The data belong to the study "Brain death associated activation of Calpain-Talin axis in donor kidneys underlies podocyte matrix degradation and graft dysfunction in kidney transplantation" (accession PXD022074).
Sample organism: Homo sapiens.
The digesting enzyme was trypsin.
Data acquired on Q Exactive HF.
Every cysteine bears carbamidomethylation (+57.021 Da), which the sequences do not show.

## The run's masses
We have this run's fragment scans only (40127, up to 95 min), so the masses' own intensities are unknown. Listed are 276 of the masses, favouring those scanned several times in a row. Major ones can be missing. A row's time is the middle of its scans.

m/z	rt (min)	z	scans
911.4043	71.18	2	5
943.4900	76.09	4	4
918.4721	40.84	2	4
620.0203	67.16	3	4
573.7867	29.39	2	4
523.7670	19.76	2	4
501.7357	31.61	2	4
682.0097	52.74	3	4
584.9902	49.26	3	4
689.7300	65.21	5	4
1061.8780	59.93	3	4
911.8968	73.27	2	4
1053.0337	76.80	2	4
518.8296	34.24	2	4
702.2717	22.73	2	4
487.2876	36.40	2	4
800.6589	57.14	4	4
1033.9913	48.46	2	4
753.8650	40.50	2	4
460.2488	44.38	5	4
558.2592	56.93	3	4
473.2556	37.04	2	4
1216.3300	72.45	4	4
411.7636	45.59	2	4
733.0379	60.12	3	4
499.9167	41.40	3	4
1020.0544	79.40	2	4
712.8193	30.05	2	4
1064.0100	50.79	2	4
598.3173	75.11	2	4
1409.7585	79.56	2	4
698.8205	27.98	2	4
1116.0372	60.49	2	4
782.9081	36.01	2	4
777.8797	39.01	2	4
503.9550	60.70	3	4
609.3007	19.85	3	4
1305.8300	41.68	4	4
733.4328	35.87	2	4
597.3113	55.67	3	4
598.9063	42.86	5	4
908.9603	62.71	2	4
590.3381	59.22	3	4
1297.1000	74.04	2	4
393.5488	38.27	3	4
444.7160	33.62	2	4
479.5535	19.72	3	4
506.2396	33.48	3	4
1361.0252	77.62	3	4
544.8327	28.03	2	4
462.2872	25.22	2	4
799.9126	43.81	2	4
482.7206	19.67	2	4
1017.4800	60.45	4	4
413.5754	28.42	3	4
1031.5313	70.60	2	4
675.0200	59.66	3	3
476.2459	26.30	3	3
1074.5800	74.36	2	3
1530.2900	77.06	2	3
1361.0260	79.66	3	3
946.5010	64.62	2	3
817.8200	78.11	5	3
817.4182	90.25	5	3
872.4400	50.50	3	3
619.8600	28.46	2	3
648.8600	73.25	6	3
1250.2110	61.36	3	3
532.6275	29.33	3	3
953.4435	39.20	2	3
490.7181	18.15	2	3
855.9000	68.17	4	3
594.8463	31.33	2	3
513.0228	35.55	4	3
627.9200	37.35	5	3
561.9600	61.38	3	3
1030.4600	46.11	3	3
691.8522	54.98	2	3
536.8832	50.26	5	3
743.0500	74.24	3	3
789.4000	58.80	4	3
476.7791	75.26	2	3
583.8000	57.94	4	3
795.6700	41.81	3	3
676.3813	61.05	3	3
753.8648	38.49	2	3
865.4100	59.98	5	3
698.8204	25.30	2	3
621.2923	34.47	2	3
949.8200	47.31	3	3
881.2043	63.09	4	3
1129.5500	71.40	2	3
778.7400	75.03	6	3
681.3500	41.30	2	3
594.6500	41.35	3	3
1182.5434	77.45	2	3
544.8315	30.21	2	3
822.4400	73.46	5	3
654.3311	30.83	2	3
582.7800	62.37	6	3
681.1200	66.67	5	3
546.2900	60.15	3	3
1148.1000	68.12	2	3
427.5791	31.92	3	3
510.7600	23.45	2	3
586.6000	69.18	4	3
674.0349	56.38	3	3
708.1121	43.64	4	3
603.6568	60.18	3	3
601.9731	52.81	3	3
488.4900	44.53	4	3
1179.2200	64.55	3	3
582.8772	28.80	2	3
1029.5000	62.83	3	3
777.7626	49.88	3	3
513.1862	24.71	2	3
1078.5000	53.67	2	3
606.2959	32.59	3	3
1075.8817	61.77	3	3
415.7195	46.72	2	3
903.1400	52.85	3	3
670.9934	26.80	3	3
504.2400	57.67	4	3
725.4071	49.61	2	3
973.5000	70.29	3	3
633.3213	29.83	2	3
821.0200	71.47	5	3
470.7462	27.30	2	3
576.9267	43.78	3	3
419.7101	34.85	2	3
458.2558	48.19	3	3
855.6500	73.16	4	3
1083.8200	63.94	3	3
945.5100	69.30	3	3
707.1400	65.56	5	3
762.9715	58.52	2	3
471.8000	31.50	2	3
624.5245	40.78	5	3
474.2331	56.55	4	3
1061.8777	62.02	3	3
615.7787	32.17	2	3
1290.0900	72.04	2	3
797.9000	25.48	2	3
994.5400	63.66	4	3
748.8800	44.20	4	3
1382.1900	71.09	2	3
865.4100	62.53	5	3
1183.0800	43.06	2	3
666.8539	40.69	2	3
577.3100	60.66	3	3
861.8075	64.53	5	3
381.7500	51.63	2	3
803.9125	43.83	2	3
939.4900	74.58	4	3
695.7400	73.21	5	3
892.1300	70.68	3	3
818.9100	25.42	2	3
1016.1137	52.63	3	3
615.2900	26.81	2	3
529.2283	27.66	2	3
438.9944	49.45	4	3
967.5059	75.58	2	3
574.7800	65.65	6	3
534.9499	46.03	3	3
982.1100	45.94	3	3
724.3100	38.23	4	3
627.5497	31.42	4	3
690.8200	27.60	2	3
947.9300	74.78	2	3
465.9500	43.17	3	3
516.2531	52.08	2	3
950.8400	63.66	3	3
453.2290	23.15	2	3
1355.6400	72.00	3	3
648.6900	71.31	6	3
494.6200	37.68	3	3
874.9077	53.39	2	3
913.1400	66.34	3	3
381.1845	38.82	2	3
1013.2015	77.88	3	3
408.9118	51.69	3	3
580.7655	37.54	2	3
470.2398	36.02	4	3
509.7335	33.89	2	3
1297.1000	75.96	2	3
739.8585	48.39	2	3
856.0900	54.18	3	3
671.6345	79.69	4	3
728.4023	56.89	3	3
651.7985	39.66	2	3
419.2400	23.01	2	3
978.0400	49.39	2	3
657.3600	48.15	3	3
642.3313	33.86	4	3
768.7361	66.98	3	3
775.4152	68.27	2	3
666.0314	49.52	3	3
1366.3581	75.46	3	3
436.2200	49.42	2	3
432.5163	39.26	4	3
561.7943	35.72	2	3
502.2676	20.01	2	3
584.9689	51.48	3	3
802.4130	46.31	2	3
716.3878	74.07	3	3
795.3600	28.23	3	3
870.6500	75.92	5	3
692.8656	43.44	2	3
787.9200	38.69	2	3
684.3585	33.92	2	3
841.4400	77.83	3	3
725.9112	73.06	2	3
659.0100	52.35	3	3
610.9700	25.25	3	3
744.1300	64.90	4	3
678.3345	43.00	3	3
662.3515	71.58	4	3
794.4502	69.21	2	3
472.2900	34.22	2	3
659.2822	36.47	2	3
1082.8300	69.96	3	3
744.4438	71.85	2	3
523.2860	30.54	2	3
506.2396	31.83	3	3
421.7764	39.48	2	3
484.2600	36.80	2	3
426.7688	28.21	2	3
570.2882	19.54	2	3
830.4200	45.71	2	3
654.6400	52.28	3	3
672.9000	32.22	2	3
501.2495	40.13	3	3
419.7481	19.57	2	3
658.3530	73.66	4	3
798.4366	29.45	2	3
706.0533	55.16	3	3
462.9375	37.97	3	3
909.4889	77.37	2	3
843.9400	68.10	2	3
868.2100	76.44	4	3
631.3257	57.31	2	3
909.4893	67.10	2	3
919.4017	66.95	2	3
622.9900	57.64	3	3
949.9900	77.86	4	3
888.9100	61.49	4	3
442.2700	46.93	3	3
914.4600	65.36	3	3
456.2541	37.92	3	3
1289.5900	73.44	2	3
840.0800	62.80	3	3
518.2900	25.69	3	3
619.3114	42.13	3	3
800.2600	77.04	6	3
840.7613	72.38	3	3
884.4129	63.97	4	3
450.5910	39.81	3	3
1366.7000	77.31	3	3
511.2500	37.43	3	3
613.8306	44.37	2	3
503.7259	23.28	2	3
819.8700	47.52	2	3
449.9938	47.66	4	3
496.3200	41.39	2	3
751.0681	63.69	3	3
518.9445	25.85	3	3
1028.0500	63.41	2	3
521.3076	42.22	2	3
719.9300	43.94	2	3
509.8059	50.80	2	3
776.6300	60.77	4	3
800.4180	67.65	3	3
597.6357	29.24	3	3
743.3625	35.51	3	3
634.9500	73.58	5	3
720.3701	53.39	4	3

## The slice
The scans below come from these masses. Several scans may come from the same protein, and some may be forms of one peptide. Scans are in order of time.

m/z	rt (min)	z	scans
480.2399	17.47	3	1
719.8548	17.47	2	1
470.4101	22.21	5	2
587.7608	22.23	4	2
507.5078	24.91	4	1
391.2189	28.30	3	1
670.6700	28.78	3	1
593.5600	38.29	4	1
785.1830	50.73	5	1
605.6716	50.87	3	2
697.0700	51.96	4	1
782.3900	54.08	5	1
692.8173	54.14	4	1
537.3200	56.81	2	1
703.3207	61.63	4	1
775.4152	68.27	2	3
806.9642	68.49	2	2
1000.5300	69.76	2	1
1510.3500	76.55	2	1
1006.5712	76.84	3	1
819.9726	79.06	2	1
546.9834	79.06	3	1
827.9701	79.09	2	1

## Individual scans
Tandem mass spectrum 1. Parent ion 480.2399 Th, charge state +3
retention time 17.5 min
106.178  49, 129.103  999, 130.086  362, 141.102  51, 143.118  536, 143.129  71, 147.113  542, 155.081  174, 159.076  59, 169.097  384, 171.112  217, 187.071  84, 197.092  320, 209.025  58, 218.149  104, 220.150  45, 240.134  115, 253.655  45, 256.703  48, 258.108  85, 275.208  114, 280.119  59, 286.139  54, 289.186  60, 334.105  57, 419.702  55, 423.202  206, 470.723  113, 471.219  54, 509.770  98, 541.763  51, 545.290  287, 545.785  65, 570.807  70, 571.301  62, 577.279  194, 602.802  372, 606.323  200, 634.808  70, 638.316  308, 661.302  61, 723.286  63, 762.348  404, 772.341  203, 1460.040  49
Sequence: VADAM(ox)KQM(ox)QEKK
Reliability: 0.90
Source protein: Synaptic vesicle membrane protein VAT-1 homolog (VAT1, Q99536)
Fragment ions:
ion	m/z
y1-H2O	129.103
y1-NH3	130.086
a2	143.118
y1	147.113
b2	171.112
internal ADA	258.108
y2	275.208
b3	286.139
internal DAM(ox)	334.105
y8-CH4SO++	509.770
y8++	541.763
y10-CH4SO++	602.802
y10++	634.808

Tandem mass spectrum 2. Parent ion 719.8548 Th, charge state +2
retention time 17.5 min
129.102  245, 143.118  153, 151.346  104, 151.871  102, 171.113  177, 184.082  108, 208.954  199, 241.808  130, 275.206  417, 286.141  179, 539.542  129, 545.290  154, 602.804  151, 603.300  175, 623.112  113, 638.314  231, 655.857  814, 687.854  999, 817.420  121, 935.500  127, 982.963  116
The same neutral mass as scan 1, at another charge and at about the same time. Shared peaks include scan 1's b2, b3 and y2.
Sequence: VADAM(ox)KQM(ox)QEKK
Reliability: 0.90
Source protein: Synaptic vesicle membrane protein VAT-1 homolog (VAT1, Q99536)
Fragment ions:
ion	m/z
y1-H2O	129.102
a2	143.118
b2	171.113
y2	275.206
b3	286.141
precursor-CH4SO++	687.854
y7	935.500

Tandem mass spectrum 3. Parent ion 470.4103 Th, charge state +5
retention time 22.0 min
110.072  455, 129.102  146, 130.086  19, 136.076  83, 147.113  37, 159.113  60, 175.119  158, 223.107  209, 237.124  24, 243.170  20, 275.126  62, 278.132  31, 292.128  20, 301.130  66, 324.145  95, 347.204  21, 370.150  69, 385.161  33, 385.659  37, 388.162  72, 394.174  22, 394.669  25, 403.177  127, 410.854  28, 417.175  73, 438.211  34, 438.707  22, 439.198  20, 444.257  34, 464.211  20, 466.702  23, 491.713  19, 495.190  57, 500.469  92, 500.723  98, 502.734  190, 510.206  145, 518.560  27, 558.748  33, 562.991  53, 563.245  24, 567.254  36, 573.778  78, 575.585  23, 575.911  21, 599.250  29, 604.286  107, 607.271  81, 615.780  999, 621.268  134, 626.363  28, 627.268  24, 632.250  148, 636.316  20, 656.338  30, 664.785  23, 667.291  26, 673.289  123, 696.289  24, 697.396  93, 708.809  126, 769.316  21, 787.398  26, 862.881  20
Sequence: VSYHHGNHADPEERDCPTAR
Reliability: 0.99
Source protein: Peroxisomal sarcosine oxidase (PIPOX, Q9P0Z9)
Fragment ions:
ion	m/z
imm. H	110.072
imm. Y	136.076
a2	159.113
y1	175.119
internal HH	275.126
internal YH	301.130
y3	347.204
internal SYH-H2O	370.150
internal SYH	388.162
y10+++	410.854
y7++	438.211
y4	444.257
b8++	466.702
y8++	502.734
y13+++	518.560
y9-NH3++	558.748
y9++	567.254
y15+++	575.585
y5	604.286
y10-NH3++	607.271
y10++	615.780
y16+++	621.268
y11-NH3++	664.785
y11++	673.289
y12++	708.809
y15++	862.881

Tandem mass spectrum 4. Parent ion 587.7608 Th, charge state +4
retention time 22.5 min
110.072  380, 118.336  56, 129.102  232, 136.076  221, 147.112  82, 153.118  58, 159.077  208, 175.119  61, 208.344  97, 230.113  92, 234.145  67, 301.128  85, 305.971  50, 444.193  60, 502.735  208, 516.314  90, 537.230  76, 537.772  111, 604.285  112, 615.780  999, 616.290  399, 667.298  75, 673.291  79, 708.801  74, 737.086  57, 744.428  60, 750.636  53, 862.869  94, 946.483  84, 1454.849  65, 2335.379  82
Same neutral mass as scan 3, in a different charge state and at about the same time. The peaks in common include that scan's y1, y5, y8++, y10++, y11++, y12++ and y15++.
Sequence: VSYHHGNHADPEERDCPTAR
Reliability: 0.90
Source protein: Peroxisomal sarcosine oxidase (PIPOX, Q9P0Z9)
Fragment ions:
ion	m/z
imm. H	110.072
imm. Y	136.076
y1	175.119
internal YH	301.128
y8++	502.735
y5	604.285
y10++	615.780
y11++	673.291
y12++	708.801
y15++	862.869

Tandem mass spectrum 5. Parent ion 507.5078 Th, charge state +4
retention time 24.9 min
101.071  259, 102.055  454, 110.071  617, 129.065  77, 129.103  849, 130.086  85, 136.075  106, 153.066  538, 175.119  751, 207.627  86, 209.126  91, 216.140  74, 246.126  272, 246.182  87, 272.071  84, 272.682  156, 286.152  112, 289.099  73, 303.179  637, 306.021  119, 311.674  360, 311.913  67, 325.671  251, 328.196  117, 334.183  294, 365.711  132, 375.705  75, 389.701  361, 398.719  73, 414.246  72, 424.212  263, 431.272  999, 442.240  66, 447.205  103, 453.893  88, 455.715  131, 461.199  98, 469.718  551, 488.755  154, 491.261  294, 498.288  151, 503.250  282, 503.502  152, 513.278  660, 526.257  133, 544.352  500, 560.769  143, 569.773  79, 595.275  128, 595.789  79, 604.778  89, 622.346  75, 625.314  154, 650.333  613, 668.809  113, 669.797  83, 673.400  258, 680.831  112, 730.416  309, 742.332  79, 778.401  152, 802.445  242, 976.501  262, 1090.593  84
Sequence: QRVEHQCLSSEELKQR
Reliability: 0.99
Source protein: Peroxisomal sarcosine oxidase (PIPOX, Q9P0Z9)
Fragment ions:
ion	m/z
a1	101.071
imm. E	102.055
imm. H	110.071
y1	175.119
y3-NH3++	207.627
y3++	216.140
y4++	272.682
y2-NH3	286.152
y2	303.179
b5++	325.671
y5-H2O++	328.196
b6++	389.701
y3-NH3	414.246
y3	431.272
b7-NH3++	461.199
b7++	469.718
y8++	488.755
precursor-NH3++++	503.250
precursor-NH3++++ 13C	503.502
b4	513.278
b8++	526.257
y4	544.352
b9-H2O++	560.769
b9++	569.773
b10-NH3++	604.778
a5	622.346
y10++	625.314
b5	650.333
b11-H2O++	668.809
y5	673.400
y11-NH3++	680.831
b12++	742.332
b6	778.401
y6	802.445
y8	976.501

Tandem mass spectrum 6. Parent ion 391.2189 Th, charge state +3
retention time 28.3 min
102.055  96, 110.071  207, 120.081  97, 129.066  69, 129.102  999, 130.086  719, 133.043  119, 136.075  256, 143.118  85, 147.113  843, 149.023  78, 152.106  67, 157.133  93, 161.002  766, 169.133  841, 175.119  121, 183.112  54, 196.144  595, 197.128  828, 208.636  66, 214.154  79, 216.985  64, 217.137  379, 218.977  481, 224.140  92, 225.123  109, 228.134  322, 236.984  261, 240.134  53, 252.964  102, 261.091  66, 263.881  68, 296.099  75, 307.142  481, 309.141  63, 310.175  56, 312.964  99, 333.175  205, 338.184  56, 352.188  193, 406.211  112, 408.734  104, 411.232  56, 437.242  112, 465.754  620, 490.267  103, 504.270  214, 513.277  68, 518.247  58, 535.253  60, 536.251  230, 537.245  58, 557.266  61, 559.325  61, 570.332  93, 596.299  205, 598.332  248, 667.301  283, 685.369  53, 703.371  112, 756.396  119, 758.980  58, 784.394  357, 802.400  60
Sequence: QLGGIVRDGEK
Reliability: 0.99
Source protein: Peroxisomal sarcosine oxidase (PIPOX, Q9P0Z9)
Fragment ions:
ion	m/z
imm. E	102.055
y1-H2O	129.102
y1-NH3	130.086
y1	147.113
a2	214.154
b2-H2O	224.140
b2-NH3	225.123
internal LGG	228.134
y3	333.175
b4-H2O	338.184
y6++	352.188
y7++	408.734
b8-H2O++	411.232
y8++	437.242
y9++	465.754
b10-H2O++	504.270
b10++	513.277
y6-H2O	685.369
y6	703.371

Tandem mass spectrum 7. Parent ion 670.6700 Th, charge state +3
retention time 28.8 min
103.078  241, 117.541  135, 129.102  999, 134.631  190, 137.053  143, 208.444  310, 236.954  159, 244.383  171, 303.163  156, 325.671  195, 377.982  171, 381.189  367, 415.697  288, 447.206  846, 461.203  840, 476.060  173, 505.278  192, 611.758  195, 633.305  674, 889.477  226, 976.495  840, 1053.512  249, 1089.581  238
Against scan 5, the neutral mass is about 17.01 Da lighter. The peaks in common include scan 5's y8. Shifted by that mass, divided by the ion's charge: that scan's b5 to 633.305, b6++ to 381.189, b7++ to 461.203.
Sequence: (pyro)-QRVEHQCLSSEELKQR
Reliability: 0.90
Source protein: Peroxisomal sarcosine oxidase (PIPOX, Q9P0Z9)
Fragment ions:
ion	m/z
b6++	381.189
b7++	461.203
b5	633.305
y7	889.477
y8	976.495
y9	1089.581

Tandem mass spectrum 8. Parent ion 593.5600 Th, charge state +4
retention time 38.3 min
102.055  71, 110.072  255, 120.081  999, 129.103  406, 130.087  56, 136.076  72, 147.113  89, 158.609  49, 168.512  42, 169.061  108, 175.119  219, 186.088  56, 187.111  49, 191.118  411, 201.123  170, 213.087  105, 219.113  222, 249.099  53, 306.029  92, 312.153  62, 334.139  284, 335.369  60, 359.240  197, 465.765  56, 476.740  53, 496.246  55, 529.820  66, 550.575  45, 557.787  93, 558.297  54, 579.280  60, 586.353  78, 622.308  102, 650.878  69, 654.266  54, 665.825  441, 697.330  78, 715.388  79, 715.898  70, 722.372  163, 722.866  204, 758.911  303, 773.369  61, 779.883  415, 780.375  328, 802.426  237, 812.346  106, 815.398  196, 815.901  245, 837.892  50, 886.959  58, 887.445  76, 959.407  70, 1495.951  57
Sequence: VEHQCLSSEELKQRFPNIR at M+1
Reliability: 0.99
Source protein: Peroxisomal sarcosine oxidase (PIPOX, Q9P0Z9)
Fragment ions:
ion	m/z
imm. E	102.055
imm. H	110.072
imm. F	120.081
y1	175.119
a2	201.123
y7++	465.765
y8++	529.820
y9++	586.353
y10++	650.878
b5	654.266
y11++	715.388
y12++	758.911
y13++	802.426

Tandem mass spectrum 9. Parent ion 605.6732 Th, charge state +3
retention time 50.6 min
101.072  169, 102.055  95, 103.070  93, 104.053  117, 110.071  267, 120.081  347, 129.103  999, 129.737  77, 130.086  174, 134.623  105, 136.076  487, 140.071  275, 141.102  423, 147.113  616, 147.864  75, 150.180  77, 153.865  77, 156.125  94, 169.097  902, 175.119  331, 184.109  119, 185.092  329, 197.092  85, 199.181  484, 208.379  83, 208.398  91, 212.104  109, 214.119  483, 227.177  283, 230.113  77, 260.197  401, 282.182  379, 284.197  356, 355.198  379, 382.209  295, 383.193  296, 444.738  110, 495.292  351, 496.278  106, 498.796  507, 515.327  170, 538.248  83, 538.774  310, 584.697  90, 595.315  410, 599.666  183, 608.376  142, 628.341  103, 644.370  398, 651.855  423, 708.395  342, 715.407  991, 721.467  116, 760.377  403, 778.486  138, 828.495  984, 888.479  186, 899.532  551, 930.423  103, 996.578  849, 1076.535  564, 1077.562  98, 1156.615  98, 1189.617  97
Sequence: QTGLLLLGMKENQELK
Reliability: 0.99
Source protein: Peroxisomal sarcosine oxidase (PIPOX, Q9P0Z9)
Fragment ions:
ion	m/z
a1	101.072
imm. E	102.055
imm. M	104.053
y1-H2O	129.103
y1-NH3	130.086
y1	147.113
b2-H2O	212.104
b2	230.113
y2	260.197
internal GLL	284.197
b4-H2O	382.209
b4-NH3	383.193
y7++	444.738
b5-H2O	495.292
b5-NH3	496.278
y9++	538.774
y10++	595.315
precursor-H2O+++	599.666
b6-H2O	608.376
y11++	651.855
y12++	708.395
b7-H2O	721.467
y6	760.377
b8-H2O	778.486
y7	888.479
y9	1076.535
y10	1189.617

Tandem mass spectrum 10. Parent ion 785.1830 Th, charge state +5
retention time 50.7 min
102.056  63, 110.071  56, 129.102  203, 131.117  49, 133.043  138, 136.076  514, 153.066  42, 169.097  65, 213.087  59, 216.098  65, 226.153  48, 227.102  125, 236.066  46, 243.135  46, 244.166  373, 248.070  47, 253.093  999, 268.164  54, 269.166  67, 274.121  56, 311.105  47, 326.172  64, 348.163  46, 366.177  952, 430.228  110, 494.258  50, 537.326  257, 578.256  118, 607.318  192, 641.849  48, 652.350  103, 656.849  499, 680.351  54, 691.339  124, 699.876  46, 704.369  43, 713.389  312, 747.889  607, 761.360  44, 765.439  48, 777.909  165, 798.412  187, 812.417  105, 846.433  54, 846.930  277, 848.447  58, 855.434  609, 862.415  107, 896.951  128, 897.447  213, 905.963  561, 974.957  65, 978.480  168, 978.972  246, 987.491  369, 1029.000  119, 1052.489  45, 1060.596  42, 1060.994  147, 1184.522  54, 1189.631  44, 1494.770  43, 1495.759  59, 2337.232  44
Sequence: DHLPDLKPEPAVIESCM(ox)YTNTPDEQFILDRHPK
Reliability: 0.99
Source protein: Peroxisomal sarcosine oxidase (PIPOX, Q9P0Z9)
Fragment ions:
ion	m/z
imm. E	102.056
imm. H	110.071
y1-H2O	129.102
imm. C(cam)	133.043
imm. Y	136.076
internal PA	169.097
internal PD	213.087
internal TN	216.098
y2-H2O	226.153
internal PE	227.102
internal IE	243.135
y2	244.166
internal SC	248.070
b2	253.093
internal PAV	268.164
y4++	269.166
internal M(ox)Y	311.105
internal LPD	326.172
b3-H2O	348.163
b3	366.177
internal PEPAV	494.258
y4	537.326
b5	578.256
b11++	607.318
y10++	641.849
y5	652.350
b12++	656.849
b6	691.339
b13++	713.389
y12++	747.889
y6	765.439
b14++	777.909
y13++	798.412
b15-H2O++	812.417
y14-H2O++	846.433
y14-NH3++	846.930
y14++	855.434
y15-H2O++	896.951
y15-NH3++	897.447
y15++	905.963
b17++	974.957
y16-H2O++	978.480
y16-NH3++	978.972
y16++	987.491
y17-NH3++	1052.489
y17++	1060.994
y12	1494.770

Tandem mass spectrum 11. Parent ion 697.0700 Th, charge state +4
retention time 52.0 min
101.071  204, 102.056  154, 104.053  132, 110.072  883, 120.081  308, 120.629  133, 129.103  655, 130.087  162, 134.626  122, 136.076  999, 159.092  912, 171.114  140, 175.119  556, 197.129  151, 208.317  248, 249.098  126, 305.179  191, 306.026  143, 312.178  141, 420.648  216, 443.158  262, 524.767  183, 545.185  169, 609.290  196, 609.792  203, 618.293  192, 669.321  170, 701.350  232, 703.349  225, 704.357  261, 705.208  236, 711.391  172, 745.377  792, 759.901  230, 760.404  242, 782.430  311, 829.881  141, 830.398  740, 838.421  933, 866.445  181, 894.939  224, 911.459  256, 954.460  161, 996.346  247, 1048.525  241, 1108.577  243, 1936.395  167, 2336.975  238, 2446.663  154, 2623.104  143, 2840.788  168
Sequence: M(ox)MHECYQIWAQLEHEAGTQLHR at M+1
Reliability: 0.55
Runners-up: MM(ox)HECYQIWAQLEHEAGTQLHR at M+1 (prob. 0.45)
Source protein: Peroxisomal sarcosine oxidase (PIPOX, Q9P0Z9)
Fragment ions under the best match:
ion	m/z
imm. Q	101.071
imm. E	102.056
imm. M	104.053
imm. H	110.072
imm. Y	136.076
imm. W	159.092
y1	175.119
y2	312.178
y9++	524.767
b4	545.185
y12-NH3++	701.350
b5	705.208
y6	711.391
y13++	745.377
y7	782.430
y14++	838.421
y8	911.459
b7	996.346
y9	1048.525

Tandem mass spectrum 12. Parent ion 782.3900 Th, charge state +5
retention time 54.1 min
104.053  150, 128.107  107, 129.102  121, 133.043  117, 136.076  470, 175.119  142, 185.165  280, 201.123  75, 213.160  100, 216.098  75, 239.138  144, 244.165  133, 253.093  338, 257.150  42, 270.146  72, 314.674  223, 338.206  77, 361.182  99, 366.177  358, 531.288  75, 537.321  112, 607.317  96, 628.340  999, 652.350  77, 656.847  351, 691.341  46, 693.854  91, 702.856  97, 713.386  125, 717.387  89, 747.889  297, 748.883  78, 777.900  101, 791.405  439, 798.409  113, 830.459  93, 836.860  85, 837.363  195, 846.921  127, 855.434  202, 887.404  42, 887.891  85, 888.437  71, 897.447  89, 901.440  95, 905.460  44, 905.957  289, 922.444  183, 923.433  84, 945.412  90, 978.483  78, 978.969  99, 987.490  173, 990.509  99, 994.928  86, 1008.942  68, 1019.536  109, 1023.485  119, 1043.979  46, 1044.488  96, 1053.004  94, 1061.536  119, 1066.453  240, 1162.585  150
Sequence: DHLPDLKPEPAVIESCMYTNTPDEQFILDRHPK at M+2
Reliability: 0.99
Source protein: Peroxisomal sarcosine oxidase (PIPOX, Q9P0Z9)
Fragment ions:
ion	m/z
imm. M	104.053
y1-H2O	129.102
imm. C(cam)	133.043
imm. Y	136.076
internal VI-CO	185.165
internal VI	213.160
internal TN	216.098
y2	244.165
b2	253.093
b3	366.177
y4	537.321
b11++	607.317
y5	652.350
b12++	656.847
b6	691.341
b13++	713.386
y12++	747.889
b14++	777.900
y13++	798.409
y14-NH3++	846.921
y14++	855.434
y15-NH3++	897.447
b16++	901.440
y15++	905.957
y16-H2O++	978.483
y16-NH3++	978.969
y16++	987.490
y17-NH3++	1044.488
y17++	1053.004

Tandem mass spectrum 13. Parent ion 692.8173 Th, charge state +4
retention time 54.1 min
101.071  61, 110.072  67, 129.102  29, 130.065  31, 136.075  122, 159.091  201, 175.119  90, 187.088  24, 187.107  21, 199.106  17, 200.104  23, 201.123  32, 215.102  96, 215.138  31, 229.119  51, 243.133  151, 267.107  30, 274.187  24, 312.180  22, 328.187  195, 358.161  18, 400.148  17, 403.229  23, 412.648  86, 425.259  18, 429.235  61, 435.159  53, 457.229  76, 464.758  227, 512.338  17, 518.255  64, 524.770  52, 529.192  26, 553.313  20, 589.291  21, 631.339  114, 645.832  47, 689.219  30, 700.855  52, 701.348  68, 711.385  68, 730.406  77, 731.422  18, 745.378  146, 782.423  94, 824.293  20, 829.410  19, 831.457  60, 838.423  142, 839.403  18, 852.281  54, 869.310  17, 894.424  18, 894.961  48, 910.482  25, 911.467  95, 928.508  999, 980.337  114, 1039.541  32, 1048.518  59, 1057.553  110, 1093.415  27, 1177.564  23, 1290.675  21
Sequence: MMHECYQIWAQLEHEAGTQLHR
Reliability: 0.99
Source protein: Peroxisomal sarcosine oxidase (PIPOX, Q9P0Z9)
Fragment ions:
ion	m/z
imm. Q	101.071
imm. H	110.072
imm. Y	136.075
imm. W	159.091
y1	175.119
y2	312.180
b3	400.148
y3	425.259
y9++	524.770
b4	529.192
y4	553.313
y10++	589.291
y11++	645.832
b5	689.219
y12-H2O++	700.855
y12-NH3++	701.348
y6	711.385
y13++	745.378
y7	782.423
a6	824.293
y14-H2O++	829.410
y14++	838.423
b6	852.281
y15++	894.961
y8	911.467
b7	980.337
y9	1048.518
b8	1093.415
y10	1177.564
y11	1290.675

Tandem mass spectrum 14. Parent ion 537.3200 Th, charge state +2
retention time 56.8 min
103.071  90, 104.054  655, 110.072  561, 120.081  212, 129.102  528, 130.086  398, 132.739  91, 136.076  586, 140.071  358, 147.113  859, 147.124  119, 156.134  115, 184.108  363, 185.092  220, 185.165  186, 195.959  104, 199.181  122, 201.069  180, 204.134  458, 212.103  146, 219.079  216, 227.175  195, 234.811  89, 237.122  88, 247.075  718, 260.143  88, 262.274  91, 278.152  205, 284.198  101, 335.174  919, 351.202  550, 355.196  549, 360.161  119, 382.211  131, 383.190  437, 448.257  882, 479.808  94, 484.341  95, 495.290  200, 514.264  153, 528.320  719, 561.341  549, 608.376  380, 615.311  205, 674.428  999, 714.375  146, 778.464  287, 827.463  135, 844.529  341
Sequence: QTGLLLLGMK
Reliability: 0.90
Source protein: Peroxisomal sarcosine oxidase (PIPOX, Q9P0Z9)
Fragment ions:
ion	m/z
imm. M	104.054
y1-H2O	129.102
y1-NH3	130.086
y1	147.113
internal LL-CO	199.181
b2-H2O	212.103
internal LL	227.175
y2-H2O	260.143
y2	278.152
internal GLL	284.198
y3	335.174
b4-H2O	382.211
b4-NH3	383.190
y4	448.257
b5-H2O	495.290
precursor-H2O++	528.320
y5	561.341
b6-H2O	608.376
y6	674.428
y8	844.529
Apparently also in the isolation window: MDLVTYFGK, charge 2, m/z 537.27; its peaks: y2 204.134, b2 247.075, y3 351.202, b3 360.161, y4 514.264, y5 615.311, y6 714.375, y7 827.463

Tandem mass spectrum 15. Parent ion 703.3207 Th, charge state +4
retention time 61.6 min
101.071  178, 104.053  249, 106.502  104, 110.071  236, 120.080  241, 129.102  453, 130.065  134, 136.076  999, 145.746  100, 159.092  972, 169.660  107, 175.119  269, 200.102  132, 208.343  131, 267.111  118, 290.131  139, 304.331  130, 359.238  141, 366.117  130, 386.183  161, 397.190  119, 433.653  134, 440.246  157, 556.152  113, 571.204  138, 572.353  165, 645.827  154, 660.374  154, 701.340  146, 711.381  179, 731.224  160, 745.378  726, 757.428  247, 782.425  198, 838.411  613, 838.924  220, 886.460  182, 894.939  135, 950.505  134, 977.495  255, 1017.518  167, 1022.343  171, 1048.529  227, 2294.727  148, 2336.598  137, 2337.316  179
Sequence: (ac)-MMHECYQIWAQLEHEAGTQLHR
Reliability: 0.35
Runners-up: something else (prob. 0.65)
Source protein: Peroxisomal sarcosine oxidase (PIPOX, Q9P0Z9), if the peptide is right
Fragment ions:
ion	m/z
imm. Q	101.071
imm. M	104.053
imm. H	110.071
imm. Y	136.076
imm. W	159.092
y1	175.119
internal AQ	200.102
b5++	366.117
b4	571.204
y11++	645.827
y12-NH3++	701.340
y6	711.381
b5	731.224
y13++	745.378
y7	782.425
y14++	838.411
y15-NH3++	886.460
y15++	894.939
b7	1022.343
y9	1048.529

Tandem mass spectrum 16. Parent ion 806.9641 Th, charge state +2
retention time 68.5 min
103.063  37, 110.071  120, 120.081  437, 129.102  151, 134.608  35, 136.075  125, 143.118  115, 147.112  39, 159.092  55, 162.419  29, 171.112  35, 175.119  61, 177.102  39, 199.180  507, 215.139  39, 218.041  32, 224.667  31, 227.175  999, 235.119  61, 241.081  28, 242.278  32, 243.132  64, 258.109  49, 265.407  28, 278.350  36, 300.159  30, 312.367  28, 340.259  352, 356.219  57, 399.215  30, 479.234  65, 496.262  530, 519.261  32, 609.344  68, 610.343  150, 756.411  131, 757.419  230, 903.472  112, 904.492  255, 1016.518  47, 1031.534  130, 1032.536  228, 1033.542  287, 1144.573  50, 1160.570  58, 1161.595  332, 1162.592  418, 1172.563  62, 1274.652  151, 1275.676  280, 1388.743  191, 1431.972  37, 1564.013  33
Sequence: ILLLEQFFLPHSR
Reliability: 0.99
Source protein: Peroxisomal sarcosine oxidase (PIPOX, Q9P0Z9)
Fragment ions:
ion	m/z
imm. H	110.071
imm. F	120.081
y1	175.119
a2	199.180
internal LE-CO	215.139
b2	227.175
internal PH	235.119
internal LE	243.132
internal EQ	258.109
b3	340.259
internal LLE	356.219
y3	399.215
y4-NH3	479.234
y4	496.262
y5	609.344
y6	756.411
y7	903.472
y8	1031.534
y9	1160.570

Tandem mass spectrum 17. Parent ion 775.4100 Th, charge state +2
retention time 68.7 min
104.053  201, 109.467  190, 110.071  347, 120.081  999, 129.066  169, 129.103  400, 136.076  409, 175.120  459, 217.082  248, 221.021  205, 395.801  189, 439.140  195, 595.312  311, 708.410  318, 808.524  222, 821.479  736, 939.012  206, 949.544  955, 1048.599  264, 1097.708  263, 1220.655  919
Sequence: TDIGDVQILSSFVR
Reliability: 0.90
Source protein: Peroxisomal sarcosine oxidase (PIPOX, Q9P0Z9)
Fragment ions:
ion	m/z
imm. F	120.081
y1	175.120
b2	217.082
y5	595.312
y6	708.410
y7	821.479
y8	949.544
y9	1048.599
y11	1220.655

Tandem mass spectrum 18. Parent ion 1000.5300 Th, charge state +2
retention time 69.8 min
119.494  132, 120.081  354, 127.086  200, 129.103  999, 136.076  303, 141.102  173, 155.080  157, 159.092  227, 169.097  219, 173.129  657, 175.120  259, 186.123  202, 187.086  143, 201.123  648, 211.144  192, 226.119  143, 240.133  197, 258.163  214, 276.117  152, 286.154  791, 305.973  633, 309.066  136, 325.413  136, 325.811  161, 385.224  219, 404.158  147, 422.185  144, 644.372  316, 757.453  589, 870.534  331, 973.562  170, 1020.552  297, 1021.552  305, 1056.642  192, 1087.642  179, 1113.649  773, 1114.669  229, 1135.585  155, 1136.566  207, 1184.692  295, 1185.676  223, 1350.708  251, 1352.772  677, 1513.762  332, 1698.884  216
Sequence: none found

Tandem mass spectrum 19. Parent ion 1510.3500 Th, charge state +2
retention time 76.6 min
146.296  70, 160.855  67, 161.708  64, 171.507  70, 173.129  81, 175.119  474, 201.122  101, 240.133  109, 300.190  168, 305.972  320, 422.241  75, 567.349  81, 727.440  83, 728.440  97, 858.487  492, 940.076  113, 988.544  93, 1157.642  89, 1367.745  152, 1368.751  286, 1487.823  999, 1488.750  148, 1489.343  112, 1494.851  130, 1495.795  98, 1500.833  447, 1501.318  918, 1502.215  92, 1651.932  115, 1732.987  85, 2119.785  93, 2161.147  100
Sequence: SLVITAGPWTN(deam)QLLRPLGIEMPLQTLR at M+1
Reliability: 0.35
Runners-up: SLVITAGPWTNQLLRPLGIEMPLQTLR at M+2 (prob. 0.30); SLVITAGPWTNQ(deam)LLRPLGIEMPLQTLR at M+1 (prob. 0.25)
Source protein: Peroxisomal sarcosine oxidase (PIPOX, Q9P0Z9)
Fragment ions under the best match:
ion	m/z
a2	173.129
y1	175.119
b2	201.122
b3	300.190
b6-H2O	567.349
y6	727.440
y6 13C	728.440
y7	858.487
y17-NH3++	988.544
y10	1157.642
y12	1367.745
y12 13C	1368.751
b14	1495.795
precursor-H2O++	1500.833
precursor-NH3++	1501.318
b15	1651.932
y15-NH3	1732.987

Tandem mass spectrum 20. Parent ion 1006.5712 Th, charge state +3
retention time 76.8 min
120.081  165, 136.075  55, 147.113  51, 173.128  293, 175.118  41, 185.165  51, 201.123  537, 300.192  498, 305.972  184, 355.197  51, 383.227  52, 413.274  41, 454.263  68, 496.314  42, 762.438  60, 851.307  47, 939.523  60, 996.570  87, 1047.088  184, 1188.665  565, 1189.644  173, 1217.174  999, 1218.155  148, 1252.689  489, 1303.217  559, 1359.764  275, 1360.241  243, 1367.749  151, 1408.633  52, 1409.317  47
Sequence: SLVITAGPWTNQLLRPLGIEMPLQTLR
Reliability: 0.90
Source protein: Peroxisomal sarcosine oxidase (PIPOX, Q9P0Z9)
Fragment ions:
ion	m/z
a2	173.128
y1	175.118
b2	201.123
b3	300.192
b4	413.274
b5-H2O	496.314
y13++	762.438
y17++	996.570
y18++	1047.088
y20++	1188.665
y21++	1217.174
y22++	1252.689
y23++	1303.217
y24++	1359.764
y12	1367.749

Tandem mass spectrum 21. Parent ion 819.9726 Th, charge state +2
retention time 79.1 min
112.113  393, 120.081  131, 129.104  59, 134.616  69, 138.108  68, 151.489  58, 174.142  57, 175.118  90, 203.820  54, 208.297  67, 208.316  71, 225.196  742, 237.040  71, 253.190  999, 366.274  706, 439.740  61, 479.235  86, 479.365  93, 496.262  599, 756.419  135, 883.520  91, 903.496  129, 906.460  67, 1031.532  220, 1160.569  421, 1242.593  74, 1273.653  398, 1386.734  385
Compared with scan 16, the neutral mass is about 26.02 Da heavier. The peaks in common include scan 16's y1, y4, y6, y8 and y9. Moved by the same mass: that scan's b2 to 253.190, b3 to 366.274.
Sequence: (+26)-ILLLEQFFLPHSR
Reliability: 0.85
Runners-up: something else (prob. 0.15)
Source protein: Peroxisomal sarcosine oxidase (PIPOX, Q9P0Z9)
Fragment ions:
ion	m/z
a1	112.113
imm. F	120.081
y1	175.118
a2	225.196
b2	253.190
b3	366.274
y4-NH3	479.235
b4	479.365
y4	496.262
y6	756.419
b7	883.520
y7	903.496
y8	1031.532
y9	1160.569
y10	1273.653
y11	1386.734

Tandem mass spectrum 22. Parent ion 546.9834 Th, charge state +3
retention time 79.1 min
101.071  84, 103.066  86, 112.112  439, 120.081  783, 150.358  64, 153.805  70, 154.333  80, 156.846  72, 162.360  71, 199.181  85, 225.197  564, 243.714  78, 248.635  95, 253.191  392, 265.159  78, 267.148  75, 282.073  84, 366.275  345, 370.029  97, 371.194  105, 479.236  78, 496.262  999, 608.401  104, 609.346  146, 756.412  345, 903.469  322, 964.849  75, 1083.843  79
Same neutral mass as scan 21, at another charge and at about the same time. Shared peaks include that scan's b2, b3, y4 and y6.
Sequence: (+26)-ILLLEQFFLPHSR
Reliability: 0.85
Runners-up: something else (prob. 0.15)
Source protein: Peroxisomal sarcosine oxidase (PIPOX, Q9P0Z9)
Fragment ions:
ion	m/z
imm. Q	101.071
a1	112.112
imm. F	120.081
a2	225.197
y4++	248.635
b2	253.191
b3	366.275
internal LEQ	371.194
y4-NH3	479.236
y4	496.262
b5	608.401
y5	609.346
y6	756.412

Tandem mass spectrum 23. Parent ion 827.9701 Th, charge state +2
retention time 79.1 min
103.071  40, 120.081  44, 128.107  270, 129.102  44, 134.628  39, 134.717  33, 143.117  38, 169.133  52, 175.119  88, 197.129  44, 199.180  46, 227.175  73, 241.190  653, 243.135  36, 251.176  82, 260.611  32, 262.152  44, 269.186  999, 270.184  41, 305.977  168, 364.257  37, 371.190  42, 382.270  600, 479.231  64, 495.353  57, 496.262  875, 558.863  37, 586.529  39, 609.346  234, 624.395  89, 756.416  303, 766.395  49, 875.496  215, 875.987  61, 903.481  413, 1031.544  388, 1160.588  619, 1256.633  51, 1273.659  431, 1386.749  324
Compared with scan 16, this peptide measures about 42.01 Da heavier. The peaks in common include that scan's y1, y4, y5, y6, y7, y8 and y9. Shifted by that mass: that scan's b2 to 269.186, b3 to 382.270.
Sequence: (ac)-ILLLEQFFLPHSR
Reliability: 0.80
Runners-up: something else (prob. 0.20)
Source protein: Peroxisomal sarcosine oxidase (PIPOX, Q9P0Z9), if the peptide is right
Fragment ions:
ion	m/z
imm. F	120.081
a1	128.107
y1	175.119
internal LL-CO	199.180
internal LL	227.175
a2	241.190
internal LE	243.135
b2-H2O	251.176
y2	262.152
b2	269.186
b3-H2O	364.257
internal LEQ	371.190
b3	382.270
y4-NH3	479.231
b4	495.353
y4	496.262
y5	609.346
b5	624.395
y6	756.416
y7	903.481
y8	1031.544
y9	1160.588
y10-NH3	1256.633
y10	1273.659
y11	1386.749

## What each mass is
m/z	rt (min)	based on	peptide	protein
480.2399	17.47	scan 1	VADAM(ox)KQM(ox)QEKK	VAT1
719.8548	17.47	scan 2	VADAM(ox)KQM(ox)QEKK	VAT1
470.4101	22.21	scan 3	VSYHHGNHADPEERDCPTAR	PIPOX
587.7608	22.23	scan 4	VSYHHGNHADPEERDCPTAR	PIPOX
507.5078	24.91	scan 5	QRVEHQCLSSEELKQR	PIPOX
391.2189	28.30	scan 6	QLGGIVRDGEK	PIPOX
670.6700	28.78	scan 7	(pyro)-QRVEHQCLSSEELKQR	PIPOX
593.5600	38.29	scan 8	VEHQCLSSEELKQRFPNIR at M+1	PIPOX
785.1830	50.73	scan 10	DHLPDLKPEPAVIESCM(ox)YTNTPDEQFILDRHPK	PIPOX
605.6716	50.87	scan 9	QTGLLLLGMKENQELK	PIPOX
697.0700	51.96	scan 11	M(ox)MHECYQIWAQLEHEAGTQLHR at M+1 (site uncertain)	PIPOX
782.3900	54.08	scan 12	DHLPDLKPEPAVIESCMYTNTPDEQFILDRHPK at M+2	PIPOX
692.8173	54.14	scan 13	MMHECYQIWAQLEHEAGTQLHR	PIPOX
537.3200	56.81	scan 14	QTGLLLLGMK	PIPOX
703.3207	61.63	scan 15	(ac)-MMHECYQIWAQLEHEAGTQLHR (only a guess)	PIPOX, if the peptide is right
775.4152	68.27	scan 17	TDIGDVQILSSFVR	PIPOX
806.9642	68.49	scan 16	ILLLEQFFLPHSR	PIPOX
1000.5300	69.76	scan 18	unlabelled	-
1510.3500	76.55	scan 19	SLVITAGPWTN(deam)QLLRPLGIEMPLQTLR at M+1 (uncertain)	PIPOX
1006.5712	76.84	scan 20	SLVITAGPWTNQLLRPLGIEMPLQTLR	PIPOX
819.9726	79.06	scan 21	(+26)-ILLLEQFFLPHSR	PIPOX
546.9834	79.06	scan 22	(+26)-ILLLEQFFLPHSR	PIPOX
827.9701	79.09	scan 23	(ac)-ILLLEQFFLPHSR (uncertain)	PIPOX, if the peptide is right

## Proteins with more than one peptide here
- Scans 3, 4, 5, 6, 7, 8, 9, 10, 11, 12, 13, 14, 16, 17, 19, 20, 21 and 22: 11 peptides of Peroxisomal sarcosine oxidase (PIPOX, Q9P0Z9). These scans cover residues 33-45, 67-104, 113-133, 164-174, 197-223 and 270-336 of its 390 residues. Scans 15 and 23 may belong here too.